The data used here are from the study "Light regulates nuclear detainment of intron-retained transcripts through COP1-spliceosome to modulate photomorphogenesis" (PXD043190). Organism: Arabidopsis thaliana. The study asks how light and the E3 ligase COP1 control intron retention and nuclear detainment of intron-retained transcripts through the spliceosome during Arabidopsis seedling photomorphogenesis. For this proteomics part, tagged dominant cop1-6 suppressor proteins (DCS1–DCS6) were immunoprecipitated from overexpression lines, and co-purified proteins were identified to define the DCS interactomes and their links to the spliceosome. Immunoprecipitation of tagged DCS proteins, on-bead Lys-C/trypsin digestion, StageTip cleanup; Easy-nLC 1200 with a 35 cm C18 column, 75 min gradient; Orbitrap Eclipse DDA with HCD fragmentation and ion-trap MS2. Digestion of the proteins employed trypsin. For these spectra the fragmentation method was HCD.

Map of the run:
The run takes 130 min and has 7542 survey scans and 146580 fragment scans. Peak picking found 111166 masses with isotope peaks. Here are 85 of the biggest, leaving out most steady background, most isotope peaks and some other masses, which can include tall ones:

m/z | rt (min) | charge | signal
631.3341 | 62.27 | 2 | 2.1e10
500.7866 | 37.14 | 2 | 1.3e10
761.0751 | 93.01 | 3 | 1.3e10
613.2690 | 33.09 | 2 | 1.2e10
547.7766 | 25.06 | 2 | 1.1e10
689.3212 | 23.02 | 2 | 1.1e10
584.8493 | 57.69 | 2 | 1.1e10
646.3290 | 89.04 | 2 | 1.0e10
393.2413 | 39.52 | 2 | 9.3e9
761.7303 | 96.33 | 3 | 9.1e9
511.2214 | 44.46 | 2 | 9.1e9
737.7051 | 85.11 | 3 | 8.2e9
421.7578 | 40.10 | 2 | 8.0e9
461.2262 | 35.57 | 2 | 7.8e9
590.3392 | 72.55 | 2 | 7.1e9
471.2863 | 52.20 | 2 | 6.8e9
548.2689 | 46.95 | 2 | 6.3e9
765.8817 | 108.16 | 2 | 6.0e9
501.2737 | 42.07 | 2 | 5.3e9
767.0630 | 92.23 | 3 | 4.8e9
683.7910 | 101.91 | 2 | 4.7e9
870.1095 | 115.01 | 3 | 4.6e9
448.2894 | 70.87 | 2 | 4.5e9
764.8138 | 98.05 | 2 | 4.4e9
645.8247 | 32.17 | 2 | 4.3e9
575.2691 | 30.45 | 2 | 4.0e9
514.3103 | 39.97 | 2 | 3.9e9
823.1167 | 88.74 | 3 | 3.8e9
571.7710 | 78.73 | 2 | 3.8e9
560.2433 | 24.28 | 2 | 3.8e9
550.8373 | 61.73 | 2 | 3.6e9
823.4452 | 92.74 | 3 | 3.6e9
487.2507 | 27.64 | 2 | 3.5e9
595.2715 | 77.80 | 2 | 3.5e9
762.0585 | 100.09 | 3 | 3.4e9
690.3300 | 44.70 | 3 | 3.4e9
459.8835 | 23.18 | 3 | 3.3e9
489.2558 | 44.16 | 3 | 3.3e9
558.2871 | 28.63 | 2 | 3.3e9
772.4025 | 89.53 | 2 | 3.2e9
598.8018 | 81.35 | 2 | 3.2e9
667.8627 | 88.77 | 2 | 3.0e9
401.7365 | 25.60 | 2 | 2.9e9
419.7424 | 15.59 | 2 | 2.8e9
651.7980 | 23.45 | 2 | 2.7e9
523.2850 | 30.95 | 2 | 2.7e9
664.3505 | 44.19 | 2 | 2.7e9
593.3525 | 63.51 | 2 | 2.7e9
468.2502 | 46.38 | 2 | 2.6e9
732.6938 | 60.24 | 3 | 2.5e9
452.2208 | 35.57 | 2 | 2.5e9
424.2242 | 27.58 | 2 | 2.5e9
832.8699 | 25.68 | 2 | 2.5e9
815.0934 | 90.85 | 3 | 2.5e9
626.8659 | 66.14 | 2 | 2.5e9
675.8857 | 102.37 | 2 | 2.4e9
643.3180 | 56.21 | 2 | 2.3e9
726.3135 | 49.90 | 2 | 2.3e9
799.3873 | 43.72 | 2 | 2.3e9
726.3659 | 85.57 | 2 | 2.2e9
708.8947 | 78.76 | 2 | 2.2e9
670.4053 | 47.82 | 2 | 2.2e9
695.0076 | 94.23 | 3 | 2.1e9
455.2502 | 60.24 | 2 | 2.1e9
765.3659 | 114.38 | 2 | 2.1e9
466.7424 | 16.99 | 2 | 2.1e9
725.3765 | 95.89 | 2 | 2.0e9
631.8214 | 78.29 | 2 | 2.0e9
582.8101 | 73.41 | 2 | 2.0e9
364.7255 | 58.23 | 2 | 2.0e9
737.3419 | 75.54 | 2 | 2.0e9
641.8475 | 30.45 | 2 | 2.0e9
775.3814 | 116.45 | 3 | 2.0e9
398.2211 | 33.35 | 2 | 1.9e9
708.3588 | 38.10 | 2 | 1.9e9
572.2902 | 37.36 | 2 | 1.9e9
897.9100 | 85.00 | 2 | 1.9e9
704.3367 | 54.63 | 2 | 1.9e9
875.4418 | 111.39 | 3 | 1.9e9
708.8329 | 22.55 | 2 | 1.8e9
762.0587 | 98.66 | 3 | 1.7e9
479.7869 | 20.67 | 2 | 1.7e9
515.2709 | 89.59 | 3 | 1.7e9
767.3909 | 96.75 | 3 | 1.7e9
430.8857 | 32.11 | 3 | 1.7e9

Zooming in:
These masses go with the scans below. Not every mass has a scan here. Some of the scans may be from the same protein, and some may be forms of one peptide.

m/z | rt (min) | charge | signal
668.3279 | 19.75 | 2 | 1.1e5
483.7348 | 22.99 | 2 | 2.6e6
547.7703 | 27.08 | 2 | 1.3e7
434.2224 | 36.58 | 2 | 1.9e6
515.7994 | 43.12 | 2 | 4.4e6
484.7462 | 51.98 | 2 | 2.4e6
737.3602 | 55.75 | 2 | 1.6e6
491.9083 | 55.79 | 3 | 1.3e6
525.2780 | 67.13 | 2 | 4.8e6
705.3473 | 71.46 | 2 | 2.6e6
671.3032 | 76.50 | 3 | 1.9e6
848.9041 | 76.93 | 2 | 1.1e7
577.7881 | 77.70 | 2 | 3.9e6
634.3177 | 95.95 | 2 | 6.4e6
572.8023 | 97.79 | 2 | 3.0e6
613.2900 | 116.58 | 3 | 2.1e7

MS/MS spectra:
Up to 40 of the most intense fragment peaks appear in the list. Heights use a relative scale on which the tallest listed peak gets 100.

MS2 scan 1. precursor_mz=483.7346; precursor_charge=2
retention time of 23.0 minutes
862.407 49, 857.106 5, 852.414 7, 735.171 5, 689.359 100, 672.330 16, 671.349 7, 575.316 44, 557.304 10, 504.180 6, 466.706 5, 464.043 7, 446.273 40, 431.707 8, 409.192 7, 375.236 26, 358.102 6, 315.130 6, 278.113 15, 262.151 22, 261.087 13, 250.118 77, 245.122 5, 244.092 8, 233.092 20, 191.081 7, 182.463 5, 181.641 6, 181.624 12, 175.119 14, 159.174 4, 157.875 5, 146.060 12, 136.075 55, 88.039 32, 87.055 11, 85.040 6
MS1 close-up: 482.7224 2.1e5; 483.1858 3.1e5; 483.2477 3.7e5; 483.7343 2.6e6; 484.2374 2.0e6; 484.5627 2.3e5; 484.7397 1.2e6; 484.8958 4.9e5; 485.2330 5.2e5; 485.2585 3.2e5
Rank 1: NYNEALSR
Confidence: 0.99
Source protein: Probable inactive ATP-dependent zinc metalloprotease FTSHI 5, chloroplastic (FTSHI5, F4J3N2)
Fragment assignments: a1 = 87.055, immonium Y = 136.075, y1 = 175.119, int NE = 244.092, y2-NH3 = 245.122, a2 = 250.118, b2-NH3 = 261.087, y2 = 262.151, b2 = 278.113, int NEA = 315.130, y3 = 375.236, y4 = 446.273, y5-H2O = 557.304, y5 = 575.316, y6-H2O = 671.349, y6-NH3 = 672.330, y6 = 689.359

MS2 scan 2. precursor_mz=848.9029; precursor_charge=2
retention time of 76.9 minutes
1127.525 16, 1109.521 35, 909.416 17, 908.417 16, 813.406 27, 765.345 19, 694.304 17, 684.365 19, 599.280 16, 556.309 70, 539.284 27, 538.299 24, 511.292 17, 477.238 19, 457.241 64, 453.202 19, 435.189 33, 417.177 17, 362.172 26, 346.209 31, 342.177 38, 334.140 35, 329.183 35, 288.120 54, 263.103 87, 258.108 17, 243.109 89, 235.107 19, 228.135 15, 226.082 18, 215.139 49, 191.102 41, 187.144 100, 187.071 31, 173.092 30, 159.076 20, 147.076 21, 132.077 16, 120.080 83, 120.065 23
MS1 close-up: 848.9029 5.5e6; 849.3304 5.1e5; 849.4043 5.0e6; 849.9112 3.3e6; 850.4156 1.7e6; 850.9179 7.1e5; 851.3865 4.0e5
Rank 1: TINQVQETGSSVFDAT
Confidence: 0.99
Source protein: Calcium sensing receptor, chloroplastic (CAS, Q9FN48)
Fragment assignments: y1 = 120.065, immonium F = 120.080, int TG = 159.076, y2-H2O = 173.092, int DA = 187.071, a2 = 187.144, y2 = 191.102, b2 = 215.139, int IN = 228.135, int FD-CO = 235.107, int NQ = 243.109, int QE = 258.108, int FD = 263.103, y3-H2O = 288.120, b3 = 329.183, int FDA = 334.140, int NQV = 342.177, int VFD = 362.172, y4-H2O = 435.189, y4 = 453.202, b4 = 457.241, b5-H2O = 538.299, b5-NH3 = 539.284, b5 = 556.309, b6 = 684.365, y8-H2O = 765.345, b7 = 813.406, b11-H2O = 1127.525

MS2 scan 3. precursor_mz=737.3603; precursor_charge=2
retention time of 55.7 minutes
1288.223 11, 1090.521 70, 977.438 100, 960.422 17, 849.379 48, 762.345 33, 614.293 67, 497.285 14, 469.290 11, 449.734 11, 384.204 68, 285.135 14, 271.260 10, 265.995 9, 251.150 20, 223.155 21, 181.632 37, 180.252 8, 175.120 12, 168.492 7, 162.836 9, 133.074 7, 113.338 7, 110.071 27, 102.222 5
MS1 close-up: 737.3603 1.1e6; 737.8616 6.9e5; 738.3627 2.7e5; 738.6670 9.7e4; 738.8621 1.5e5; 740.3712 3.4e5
Rank 1: VFHLQSPTEMER
Confidence: 0.99
Source protein: Probable inactive ATP-dependent zinc metalloprotease FTSHI 5, chloroplastic (FTSHI5, F4J3N2)
Fragment assignments: immonium H = 110.071, y1 = 175.120, int HL-CO = 223.155, int HL = 251.150, int FH = 285.135, b3 = 384.204, a4 = 469.290, b4 = 497.285, y10^2+ = 614.293, y6 = 762.345, y7 = 849.379, y8 = 977.438, y9 = 1090.521

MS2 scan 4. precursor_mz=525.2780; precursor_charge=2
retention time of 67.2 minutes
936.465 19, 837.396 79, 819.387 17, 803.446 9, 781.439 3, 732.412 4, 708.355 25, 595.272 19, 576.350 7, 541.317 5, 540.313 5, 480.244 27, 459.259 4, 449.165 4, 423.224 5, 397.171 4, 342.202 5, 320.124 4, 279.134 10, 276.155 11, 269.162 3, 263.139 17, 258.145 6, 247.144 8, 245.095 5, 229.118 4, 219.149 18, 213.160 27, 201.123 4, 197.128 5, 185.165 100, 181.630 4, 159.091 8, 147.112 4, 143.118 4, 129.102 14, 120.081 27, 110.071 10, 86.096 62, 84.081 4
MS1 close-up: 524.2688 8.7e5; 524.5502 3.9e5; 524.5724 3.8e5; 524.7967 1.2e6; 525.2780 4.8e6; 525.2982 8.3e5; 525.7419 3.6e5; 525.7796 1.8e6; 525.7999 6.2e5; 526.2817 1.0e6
Rank 1: LVELDGFEK
Confidence: 0.99
Source protein: Probable inactive ATP-dependent zinc metalloprotease FTSHI 5, chloroplastic (FTSHI5, F4J3N2)
Fragment assignments: immonium K-NH3 = 84.081, immonium L/I = 86.096, immonium F = 120.081, y1-H2O = 129.102, y1 = 147.112, a2 = 185.165, int VE-CO = 201.123, b2 = 213.160, int VE = 229.118, y2-H2O = 258.145, y2 = 276.155, int DGF = 320.124, b3 = 342.202, y3 = 423.224, int DGFE = 449.165, y4 = 480.244, y5 = 595.272, y6 = 708.355, y7-H2O = 819.387, y7 = 837.396, y8 = 936.465

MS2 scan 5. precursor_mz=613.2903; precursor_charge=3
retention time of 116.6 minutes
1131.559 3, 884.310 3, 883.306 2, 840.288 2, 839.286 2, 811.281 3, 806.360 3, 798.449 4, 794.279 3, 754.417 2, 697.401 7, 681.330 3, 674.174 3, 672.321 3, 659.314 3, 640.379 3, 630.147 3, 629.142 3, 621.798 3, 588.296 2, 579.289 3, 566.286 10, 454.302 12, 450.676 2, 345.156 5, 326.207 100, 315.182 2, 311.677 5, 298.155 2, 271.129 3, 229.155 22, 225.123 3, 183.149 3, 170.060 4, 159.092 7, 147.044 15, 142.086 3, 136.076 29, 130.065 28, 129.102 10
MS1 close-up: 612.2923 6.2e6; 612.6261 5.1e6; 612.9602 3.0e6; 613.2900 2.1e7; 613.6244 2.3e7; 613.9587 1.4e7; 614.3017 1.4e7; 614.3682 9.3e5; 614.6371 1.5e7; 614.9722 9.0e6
Rank 1: no peptide assigned

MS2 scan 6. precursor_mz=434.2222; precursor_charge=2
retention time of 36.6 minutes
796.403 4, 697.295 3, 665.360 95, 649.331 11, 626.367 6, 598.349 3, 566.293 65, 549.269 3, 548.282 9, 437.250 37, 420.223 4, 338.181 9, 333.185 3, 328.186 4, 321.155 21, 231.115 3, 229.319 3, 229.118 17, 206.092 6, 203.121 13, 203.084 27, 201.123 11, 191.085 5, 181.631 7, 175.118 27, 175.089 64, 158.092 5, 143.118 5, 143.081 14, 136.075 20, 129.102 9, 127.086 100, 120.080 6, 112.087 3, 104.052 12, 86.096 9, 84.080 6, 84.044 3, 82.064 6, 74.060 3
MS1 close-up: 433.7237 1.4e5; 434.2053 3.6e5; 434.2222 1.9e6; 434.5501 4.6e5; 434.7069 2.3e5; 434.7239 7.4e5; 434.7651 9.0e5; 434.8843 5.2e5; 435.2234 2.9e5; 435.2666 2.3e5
Rank 1: AMVEVYR
Confidence: 0.99
Source protein: DUF7880 domain-containing protein (At2g26340, F4IUI9)
Fragment assignments: immonium E-H2O = 84.044, immonium M = 104.052, immonium R-NH3 = 112.087, immonium Y = 136.075, y1-NH3 = 158.092, a2 = 175.089, y1 = 175.118, int VE-CO = 201.123, b2 = 203.084, int MV-CO = 203.121, int VE = 229.118, int MV = 231.115, y2-NH3 = 321.155, int VEV = 328.186, y5^2+ = 333.185, y2 = 338.181, y3-NH3 = 420.223, y3 = 437.250, y4-H2O = 548.282, y4-NH3 = 549.269, y4 = 566.293, y5 = 665.360, y6 = 796.403

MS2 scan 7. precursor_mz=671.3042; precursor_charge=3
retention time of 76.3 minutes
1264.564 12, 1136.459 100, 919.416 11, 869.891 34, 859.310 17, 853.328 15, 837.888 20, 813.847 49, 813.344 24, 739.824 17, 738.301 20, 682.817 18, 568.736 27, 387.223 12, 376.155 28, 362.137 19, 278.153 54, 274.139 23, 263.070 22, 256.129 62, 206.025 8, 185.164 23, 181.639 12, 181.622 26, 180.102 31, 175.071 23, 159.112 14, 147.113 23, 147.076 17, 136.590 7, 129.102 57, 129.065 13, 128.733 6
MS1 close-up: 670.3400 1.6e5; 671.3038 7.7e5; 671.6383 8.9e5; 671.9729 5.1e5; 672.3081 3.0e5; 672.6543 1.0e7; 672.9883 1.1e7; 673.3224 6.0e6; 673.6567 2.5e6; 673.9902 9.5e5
Rank 1: SSVLM[+15.9949]DVKPWDDETDMK
Confidence: 0.99
Source protein: Elongation factor 1-beta 2 (At5g19510, Q9SCX3)
Fragment assignments: y1-H2O = 129.102, a2 = 147.076, y1 = 147.113, b2 = 175.071, b3-H2O = 256.129, int M[+15.9949]D = 263.070, b3 = 274.139, y2 = 278.153, int M[+15.9949]DV = 362.137, y3-NH3 = 376.155, b4 = 387.223, y9^2+ = 568.736, y6 = 738.301, y12^2+ = 739.824, y13^2+ = 813.344, y14-CH4SO^2+ = 837.888, y7 = 853.328, y14^2+ = 869.891, y15^2+ = 919.416, y9 = 1136.459, y10 = 1264.564

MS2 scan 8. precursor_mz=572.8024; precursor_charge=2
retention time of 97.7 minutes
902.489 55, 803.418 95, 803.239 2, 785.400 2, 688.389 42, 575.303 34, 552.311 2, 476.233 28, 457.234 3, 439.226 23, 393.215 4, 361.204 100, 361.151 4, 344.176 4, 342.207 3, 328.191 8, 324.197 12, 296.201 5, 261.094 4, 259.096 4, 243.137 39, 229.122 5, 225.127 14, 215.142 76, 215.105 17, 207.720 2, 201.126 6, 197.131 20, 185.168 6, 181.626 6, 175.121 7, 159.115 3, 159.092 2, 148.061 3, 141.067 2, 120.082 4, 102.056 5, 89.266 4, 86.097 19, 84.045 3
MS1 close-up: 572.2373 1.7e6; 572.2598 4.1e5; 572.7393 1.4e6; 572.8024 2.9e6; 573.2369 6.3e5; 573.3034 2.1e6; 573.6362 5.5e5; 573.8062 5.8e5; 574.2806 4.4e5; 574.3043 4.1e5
Rank 1: ELVDLVDWR
Confidence: 0.99
Source protein: Probable inactive ATP-dependent zinc metalloprotease FTSHI 5, chloroplastic (FTSHI5, F4J3N2)
Fragment assignments: immonium E-H2O = 84.045, immonium L/I = 86.097, a1 = 102.056, immonium W = 159.092, y1 = 175.121, int DL-CO = 201.126, int VD = 215.105, a2 = 215.142, b2-H2O = 225.127, int DL = 229.122, b2 = 243.137, b3-H2O = 324.197, int LVD = 328.191, b3 = 342.207, y2-NH3 = 344.176, y2 = 361.204, b4-H2O = 439.226, b4 = 457.234, y3 = 476.233, b5-H2O = 552.311, y4 = 575.303, y5 = 688.389, y6-H2O = 785.400, y6 = 803.418, y7 = 902.489

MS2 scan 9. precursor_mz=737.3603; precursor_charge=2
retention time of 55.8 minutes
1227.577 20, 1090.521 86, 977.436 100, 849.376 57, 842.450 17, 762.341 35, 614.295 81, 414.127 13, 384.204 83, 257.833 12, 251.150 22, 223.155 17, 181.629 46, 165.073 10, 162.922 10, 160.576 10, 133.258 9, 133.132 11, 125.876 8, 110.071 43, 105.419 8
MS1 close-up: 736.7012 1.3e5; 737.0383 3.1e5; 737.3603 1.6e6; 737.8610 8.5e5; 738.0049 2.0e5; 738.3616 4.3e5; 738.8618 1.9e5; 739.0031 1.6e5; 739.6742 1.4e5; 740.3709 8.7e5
Same precursor as scan 3 and at about the same time. Shared peaks include that scan's b3, y6, y7, y8, y9 and y10^2+.
Rank 1: VFHLQSPTEMER
Confidence: 0.90
Source protein: Probable inactive ATP-dependent zinc metalloprotease FTSHI 5, chloroplastic (FTSHI5, F4J3N2)
Fragment assignments: immonium H = 110.071, int HL-CO = 223.155, int HL = 251.150, b3 = 384.204, y10^2+ = 614.295, y6 = 762.341, y7 = 849.376, y8 = 977.436, y9 = 1090.521, y10 = 1227.577

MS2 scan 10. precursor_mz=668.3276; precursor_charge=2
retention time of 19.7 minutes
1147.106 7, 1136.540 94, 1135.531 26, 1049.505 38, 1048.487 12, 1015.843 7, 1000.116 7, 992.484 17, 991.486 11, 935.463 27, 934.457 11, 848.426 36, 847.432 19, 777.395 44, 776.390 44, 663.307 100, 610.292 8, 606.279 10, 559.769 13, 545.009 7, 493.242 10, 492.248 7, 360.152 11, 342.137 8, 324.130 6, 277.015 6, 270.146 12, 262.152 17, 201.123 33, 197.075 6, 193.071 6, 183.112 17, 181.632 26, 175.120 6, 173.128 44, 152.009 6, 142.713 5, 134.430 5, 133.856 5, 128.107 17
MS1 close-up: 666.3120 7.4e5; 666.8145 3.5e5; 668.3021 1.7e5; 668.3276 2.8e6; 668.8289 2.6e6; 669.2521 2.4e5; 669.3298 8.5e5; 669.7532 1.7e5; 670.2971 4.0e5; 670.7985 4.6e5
Rank 1: VTSGGSAIGNTESR
Confidence: 0.99
Source protein: Probable inactive ATP-dependent zinc metalloprotease FTSHI 5, chloroplastic (FTSHI5, F4J3N2)
Fragment assignments: a2 = 173.128, y1 = 175.120, b2-H2O = 183.112, b2 = 201.123, y2 = 262.152, b3-H2O = 270.146, y4 = 492.248, y5 = 606.279, y13-NH3^2+ = 610.292, y6 = 663.307, y7 = 776.390, y7 iso1 = 777.395, y8 = 847.432, y9 = 934.457, y10 = 991.486, y11 = 1048.487, y12 = 1135.531

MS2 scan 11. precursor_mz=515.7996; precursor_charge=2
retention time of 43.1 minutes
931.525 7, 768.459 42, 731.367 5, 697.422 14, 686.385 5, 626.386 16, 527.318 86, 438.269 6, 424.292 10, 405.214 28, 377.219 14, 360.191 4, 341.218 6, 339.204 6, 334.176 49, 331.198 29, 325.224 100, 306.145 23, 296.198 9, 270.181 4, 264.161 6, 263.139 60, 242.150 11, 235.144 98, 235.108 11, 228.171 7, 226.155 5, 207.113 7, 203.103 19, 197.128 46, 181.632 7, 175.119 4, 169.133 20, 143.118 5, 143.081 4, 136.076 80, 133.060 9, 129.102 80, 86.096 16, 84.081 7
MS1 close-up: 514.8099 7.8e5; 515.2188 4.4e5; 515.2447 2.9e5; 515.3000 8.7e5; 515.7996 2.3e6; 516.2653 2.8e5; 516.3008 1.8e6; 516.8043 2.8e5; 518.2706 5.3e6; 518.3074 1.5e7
Rank 1: VYAAVPVKPS
Confidence: 0.99
Source protein: Elongation factor 1-beta 2 (At5g19510, Q9SCX3)
Fragment assignments: immonium K-NH3 = 84.081, immonium Y = 136.076, int AA = 143.081, int VP-CO = 169.133, int VP = 197.128, y2 = 203.103, int YA-CO = 207.113, int KP = 226.155, int VK = 228.171, int YA = 235.108, a2 = 235.144, int AAV = 242.150, b2 = 263.139, y5^2+ = 264.161, int VPV = 296.198, int YAA = 306.145, int PVK = 325.224, y3 = 331.198, b3 = 334.176, int AAVP = 339.204, a4 = 377.219, b4 = 405.214, int VPVK = 424.292, y5 = 527.318, y6 = 626.386, y7 = 697.422, y8 = 768.459, y9 = 931.525

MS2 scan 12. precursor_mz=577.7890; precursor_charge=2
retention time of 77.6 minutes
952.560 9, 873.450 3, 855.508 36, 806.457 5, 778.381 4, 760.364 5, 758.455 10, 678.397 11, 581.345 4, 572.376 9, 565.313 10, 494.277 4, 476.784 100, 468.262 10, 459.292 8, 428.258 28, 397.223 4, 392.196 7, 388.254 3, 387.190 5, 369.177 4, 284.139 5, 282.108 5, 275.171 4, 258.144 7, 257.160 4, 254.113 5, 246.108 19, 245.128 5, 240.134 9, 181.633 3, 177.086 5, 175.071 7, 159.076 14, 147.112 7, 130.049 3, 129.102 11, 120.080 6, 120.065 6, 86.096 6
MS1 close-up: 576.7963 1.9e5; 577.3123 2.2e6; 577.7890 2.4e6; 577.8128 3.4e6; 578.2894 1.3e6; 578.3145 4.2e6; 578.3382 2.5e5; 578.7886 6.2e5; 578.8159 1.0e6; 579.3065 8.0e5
Rank 1: EKEPFFLSGT
Confidence: 0.99
Source protein: Probable inactive ATP-dependent zinc metalloprotease FTSHI 5, chloroplastic (FTSHI5, F4J3N2)
Fragment assignments: immonium L/I = 86.096, y1 = 120.065, immonium F = 120.080, y2-H2O = 159.076, y2 = 177.086, b2-H2O = 240.134, y3-H2O = 246.108, b2 = 258.144, b3-H2O = 369.177, b3 = 387.190, int PFF = 392.196, b6-H2O = 760.364, b6 = 778.381, b7-H2O = 873.450

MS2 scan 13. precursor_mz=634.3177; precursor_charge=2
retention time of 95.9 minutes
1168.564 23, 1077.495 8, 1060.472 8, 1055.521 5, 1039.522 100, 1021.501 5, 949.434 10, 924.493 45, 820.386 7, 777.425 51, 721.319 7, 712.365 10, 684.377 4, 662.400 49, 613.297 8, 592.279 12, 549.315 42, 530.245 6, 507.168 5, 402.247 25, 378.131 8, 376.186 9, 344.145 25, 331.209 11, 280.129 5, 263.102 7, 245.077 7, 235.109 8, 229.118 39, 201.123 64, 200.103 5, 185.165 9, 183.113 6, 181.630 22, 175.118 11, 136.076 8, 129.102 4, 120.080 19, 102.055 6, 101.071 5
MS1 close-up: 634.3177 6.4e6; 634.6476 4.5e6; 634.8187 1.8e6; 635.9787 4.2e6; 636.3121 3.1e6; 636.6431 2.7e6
Rank 1: VEDFDLFAGVR
Confidence: 0.99
Source protein: Probable inactive ATP-dependent zinc metalloprotease FTSHI 5, chloroplastic (FTSHI5, F4J3N2)
Fragment assignments: immonium E = 102.055, immonium F = 120.080, y1 = 175.118, a2 = 201.123, b2 = 229.118, int DF-CO = 235.109, int ED = 245.077, int DF = 263.102, y3 = 331.209, b3 = 344.145, int FDL = 376.186, int DFD = 378.131, y4 = 402.247, y5 = 549.315, y6 = 662.400, y7 = 777.425, y8 = 924.493, y9-H2O = 1021.501, y9 = 1039.522, y10 = 1168.564

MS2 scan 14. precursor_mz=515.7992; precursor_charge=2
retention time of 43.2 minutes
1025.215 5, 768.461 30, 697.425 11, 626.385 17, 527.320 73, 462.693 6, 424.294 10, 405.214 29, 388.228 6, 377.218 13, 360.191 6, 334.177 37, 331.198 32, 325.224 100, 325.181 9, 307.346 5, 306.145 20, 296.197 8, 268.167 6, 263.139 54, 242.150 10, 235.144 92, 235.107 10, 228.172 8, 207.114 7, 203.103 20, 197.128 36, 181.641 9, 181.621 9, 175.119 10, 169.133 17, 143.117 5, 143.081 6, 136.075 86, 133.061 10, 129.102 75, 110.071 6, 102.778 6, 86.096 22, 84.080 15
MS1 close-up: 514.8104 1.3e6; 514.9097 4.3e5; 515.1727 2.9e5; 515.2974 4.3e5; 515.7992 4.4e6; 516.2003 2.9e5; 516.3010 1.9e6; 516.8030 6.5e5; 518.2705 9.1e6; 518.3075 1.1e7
Same precursor as scan 11 and at about the same time. The peaks in common include that scan's b3, b4, y2, y3, y5, y6, y7 and y8.
Rank 1: VYAAVPVKPS
Confidence: 0.99
Source protein: Elongation factor 1-beta 2 (At5g19510, Q9SCX3)
Fragment assignments: immonium K-NH3 = 84.080, immonium Y = 136.075, int AA = 143.081, int VP-CO = 169.133, int VP = 197.128, y2 = 203.103, int YA-CO = 207.114, int VK = 228.172, int YA = 235.107, a2 = 235.144, int AAV = 242.150, b2 = 263.139, int AVP = 268.167, int VPV = 296.197, int YAA = 306.145, int PVK = 325.224, y3 = 331.198, b3 = 334.177, a4 = 377.218, b4 = 405.214, int VPVK = 424.294, y5 = 527.320, y6 = 626.385, y7 = 697.425, y8 = 768.461

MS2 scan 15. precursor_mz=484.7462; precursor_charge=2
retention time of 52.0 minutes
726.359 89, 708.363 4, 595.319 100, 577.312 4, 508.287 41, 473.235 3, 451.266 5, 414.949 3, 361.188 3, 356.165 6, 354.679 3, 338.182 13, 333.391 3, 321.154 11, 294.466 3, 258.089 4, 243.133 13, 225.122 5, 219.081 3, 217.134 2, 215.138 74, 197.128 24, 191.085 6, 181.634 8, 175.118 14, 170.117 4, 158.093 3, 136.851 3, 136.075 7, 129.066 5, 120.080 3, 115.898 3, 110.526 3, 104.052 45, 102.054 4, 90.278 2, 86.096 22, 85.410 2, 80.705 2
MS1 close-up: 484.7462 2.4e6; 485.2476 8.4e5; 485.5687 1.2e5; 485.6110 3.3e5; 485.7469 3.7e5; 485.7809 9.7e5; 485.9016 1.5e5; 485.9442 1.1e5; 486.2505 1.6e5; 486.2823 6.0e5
Rank 1: EIMSGLYR
Confidence: 0.99
Source protein: Probable inactive ATP-dependent zinc metalloprotease FTSHI 5, chloroplastic (FTSHI5, F4J3N2)
Fragment assignments: immonium L/I = 86.096, a1 = 102.054, immonium M = 104.052, immonium Y = 136.075, y1-NH3 = 158.093, y1 = 175.118, int MS-CO = 191.085, a2 = 215.138, int MS = 219.081, b2-H2O = 225.122, b2 = 243.133, y2-NH3 = 321.154, y2 = 338.182, y6-H2O^2+ = 354.679, b3-H2O = 356.165, y3 = 451.266, y4 = 508.287, y5-H2O = 577.312, y5 = 595.319, y6 = 726.359

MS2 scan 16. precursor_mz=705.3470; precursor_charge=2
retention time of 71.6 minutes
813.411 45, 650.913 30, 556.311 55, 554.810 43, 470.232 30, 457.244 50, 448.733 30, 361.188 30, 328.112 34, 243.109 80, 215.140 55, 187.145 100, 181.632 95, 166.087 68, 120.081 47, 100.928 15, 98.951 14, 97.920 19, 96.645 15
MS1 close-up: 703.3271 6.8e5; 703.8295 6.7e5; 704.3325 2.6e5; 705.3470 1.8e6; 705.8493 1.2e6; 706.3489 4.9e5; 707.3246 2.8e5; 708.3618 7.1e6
Against scan 2, the neutral mass is about 287.11 Da lighter. The peaks in common include scan 2's b2, b4, b5 and b7. Shifted by that mass: that scan's y4 to 166.087 (y1 here).
Rank 1: TINQVQETGSSVF
Confidence: 0.90
Source protein: Calcium sensing receptor, chloroplastic (CAS, Q9FN48)
Fragment assignments: immonium F = 120.081, y1 = 166.087, a2 = 187.145, b2 = 215.140, int NQ = 243.109, b4 = 457.244, b5 = 556.311, b7 = 813.411

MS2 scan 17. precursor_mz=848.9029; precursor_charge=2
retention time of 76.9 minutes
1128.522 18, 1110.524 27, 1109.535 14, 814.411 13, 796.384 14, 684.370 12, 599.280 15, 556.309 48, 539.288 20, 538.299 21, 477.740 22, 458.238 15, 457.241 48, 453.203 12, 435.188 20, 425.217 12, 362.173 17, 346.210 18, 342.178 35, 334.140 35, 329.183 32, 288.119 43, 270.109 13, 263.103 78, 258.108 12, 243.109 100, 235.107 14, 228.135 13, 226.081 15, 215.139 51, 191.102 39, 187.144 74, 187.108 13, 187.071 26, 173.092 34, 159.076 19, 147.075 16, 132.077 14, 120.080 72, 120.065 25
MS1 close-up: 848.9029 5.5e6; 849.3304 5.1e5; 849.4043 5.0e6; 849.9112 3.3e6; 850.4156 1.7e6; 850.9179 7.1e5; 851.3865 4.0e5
Same precursor as scan 2 and at about the same time. The peaks in common include that scan's b2, b3, b4, b5, b6, y1, y2 and y4.
Rank 1: TINQVQETGSSVFDAT
Confidence: 0.99
Source protein: Calcium sensing receptor, chloroplastic (CAS, Q9FN48)
Fragment assignments: y1 = 120.065, immonium F = 120.080, int TG = 159.076, y2-H2O = 173.092, int DA = 187.071, int SV = 187.108, a2 = 187.144, y2 = 191.102, b2 = 215.139, int IN = 228.135, int FD-CO = 235.107, int NQ = 243.109, int QE = 258.108, int FD = 263.103, y3-H2O = 288.119, b3 = 329.183, int FDA = 334.140, int NQV = 342.178, int VFD = 362.173, y4-H2O = 435.188, y4 = 453.203, b4 = 457.241, b5-H2O = 538.299, b5-NH3 = 539.288, b5 = 556.309, b6 = 684.370, b7-NH3 = 796.384, b11-NH3 = 1128.522

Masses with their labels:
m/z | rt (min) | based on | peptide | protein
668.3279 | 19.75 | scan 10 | VTSGGSAIGNTESR | FTSHI5
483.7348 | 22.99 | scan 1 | NYNEALSR | FTSHI5
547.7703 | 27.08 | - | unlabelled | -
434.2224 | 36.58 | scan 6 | AMVEVYR | DUF7880 domain-containing protein (F4IUI9)
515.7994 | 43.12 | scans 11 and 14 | VYAAVPVKPS | At5g19510
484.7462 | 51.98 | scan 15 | EIMSGLYR | FTSHI5
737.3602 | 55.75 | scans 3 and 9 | VFHLQSPTEMER | FTSHI5
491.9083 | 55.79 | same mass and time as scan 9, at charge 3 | VFHLQSPTEMER | FTSHI5
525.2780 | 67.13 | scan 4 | LVELDGFEK | FTSHI5
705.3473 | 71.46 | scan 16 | TINQVQETGSSVF | CAS
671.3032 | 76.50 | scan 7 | SSVLM[+15.9949]DVKPWDDETDMK | At5g19510
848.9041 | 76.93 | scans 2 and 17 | TINQVQETGSSVFDAT | CAS
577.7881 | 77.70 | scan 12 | EKEPFFLSGT | FTSHI5
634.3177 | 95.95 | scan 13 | VEDFDLFAGVR | FTSHI5
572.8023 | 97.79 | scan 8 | ELVDLVDWR | FTSHI5
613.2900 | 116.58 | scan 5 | unlabelled | -

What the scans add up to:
- Scans 1, 3, 4, 8, 9, 10, 12, 13 and 15: 8 peptides of Probable inactive ATP-dependent zinc metalloprotease FTSHI 5, chloroplastic (FTSHI5, F4J3N2). These scans cover residues 215-222, 883-893, 912-920, 949-960, 975-983, 1138-1151 and 1285-1302 of its 1320 residues.
- Scans 2, 16 and 17: 2 peptides of Calcium sensing receptor, chloroplastic (CAS, Q9FN48). These scans cover residues 76-91 of its 387 residues.
- Scans 7, 11 and 14: 2 peptides of Elongation factor 1-beta 2 (At5g19510, Q9SCX3). These scans cover residues 39-48 and 136-152 of its 224 residues.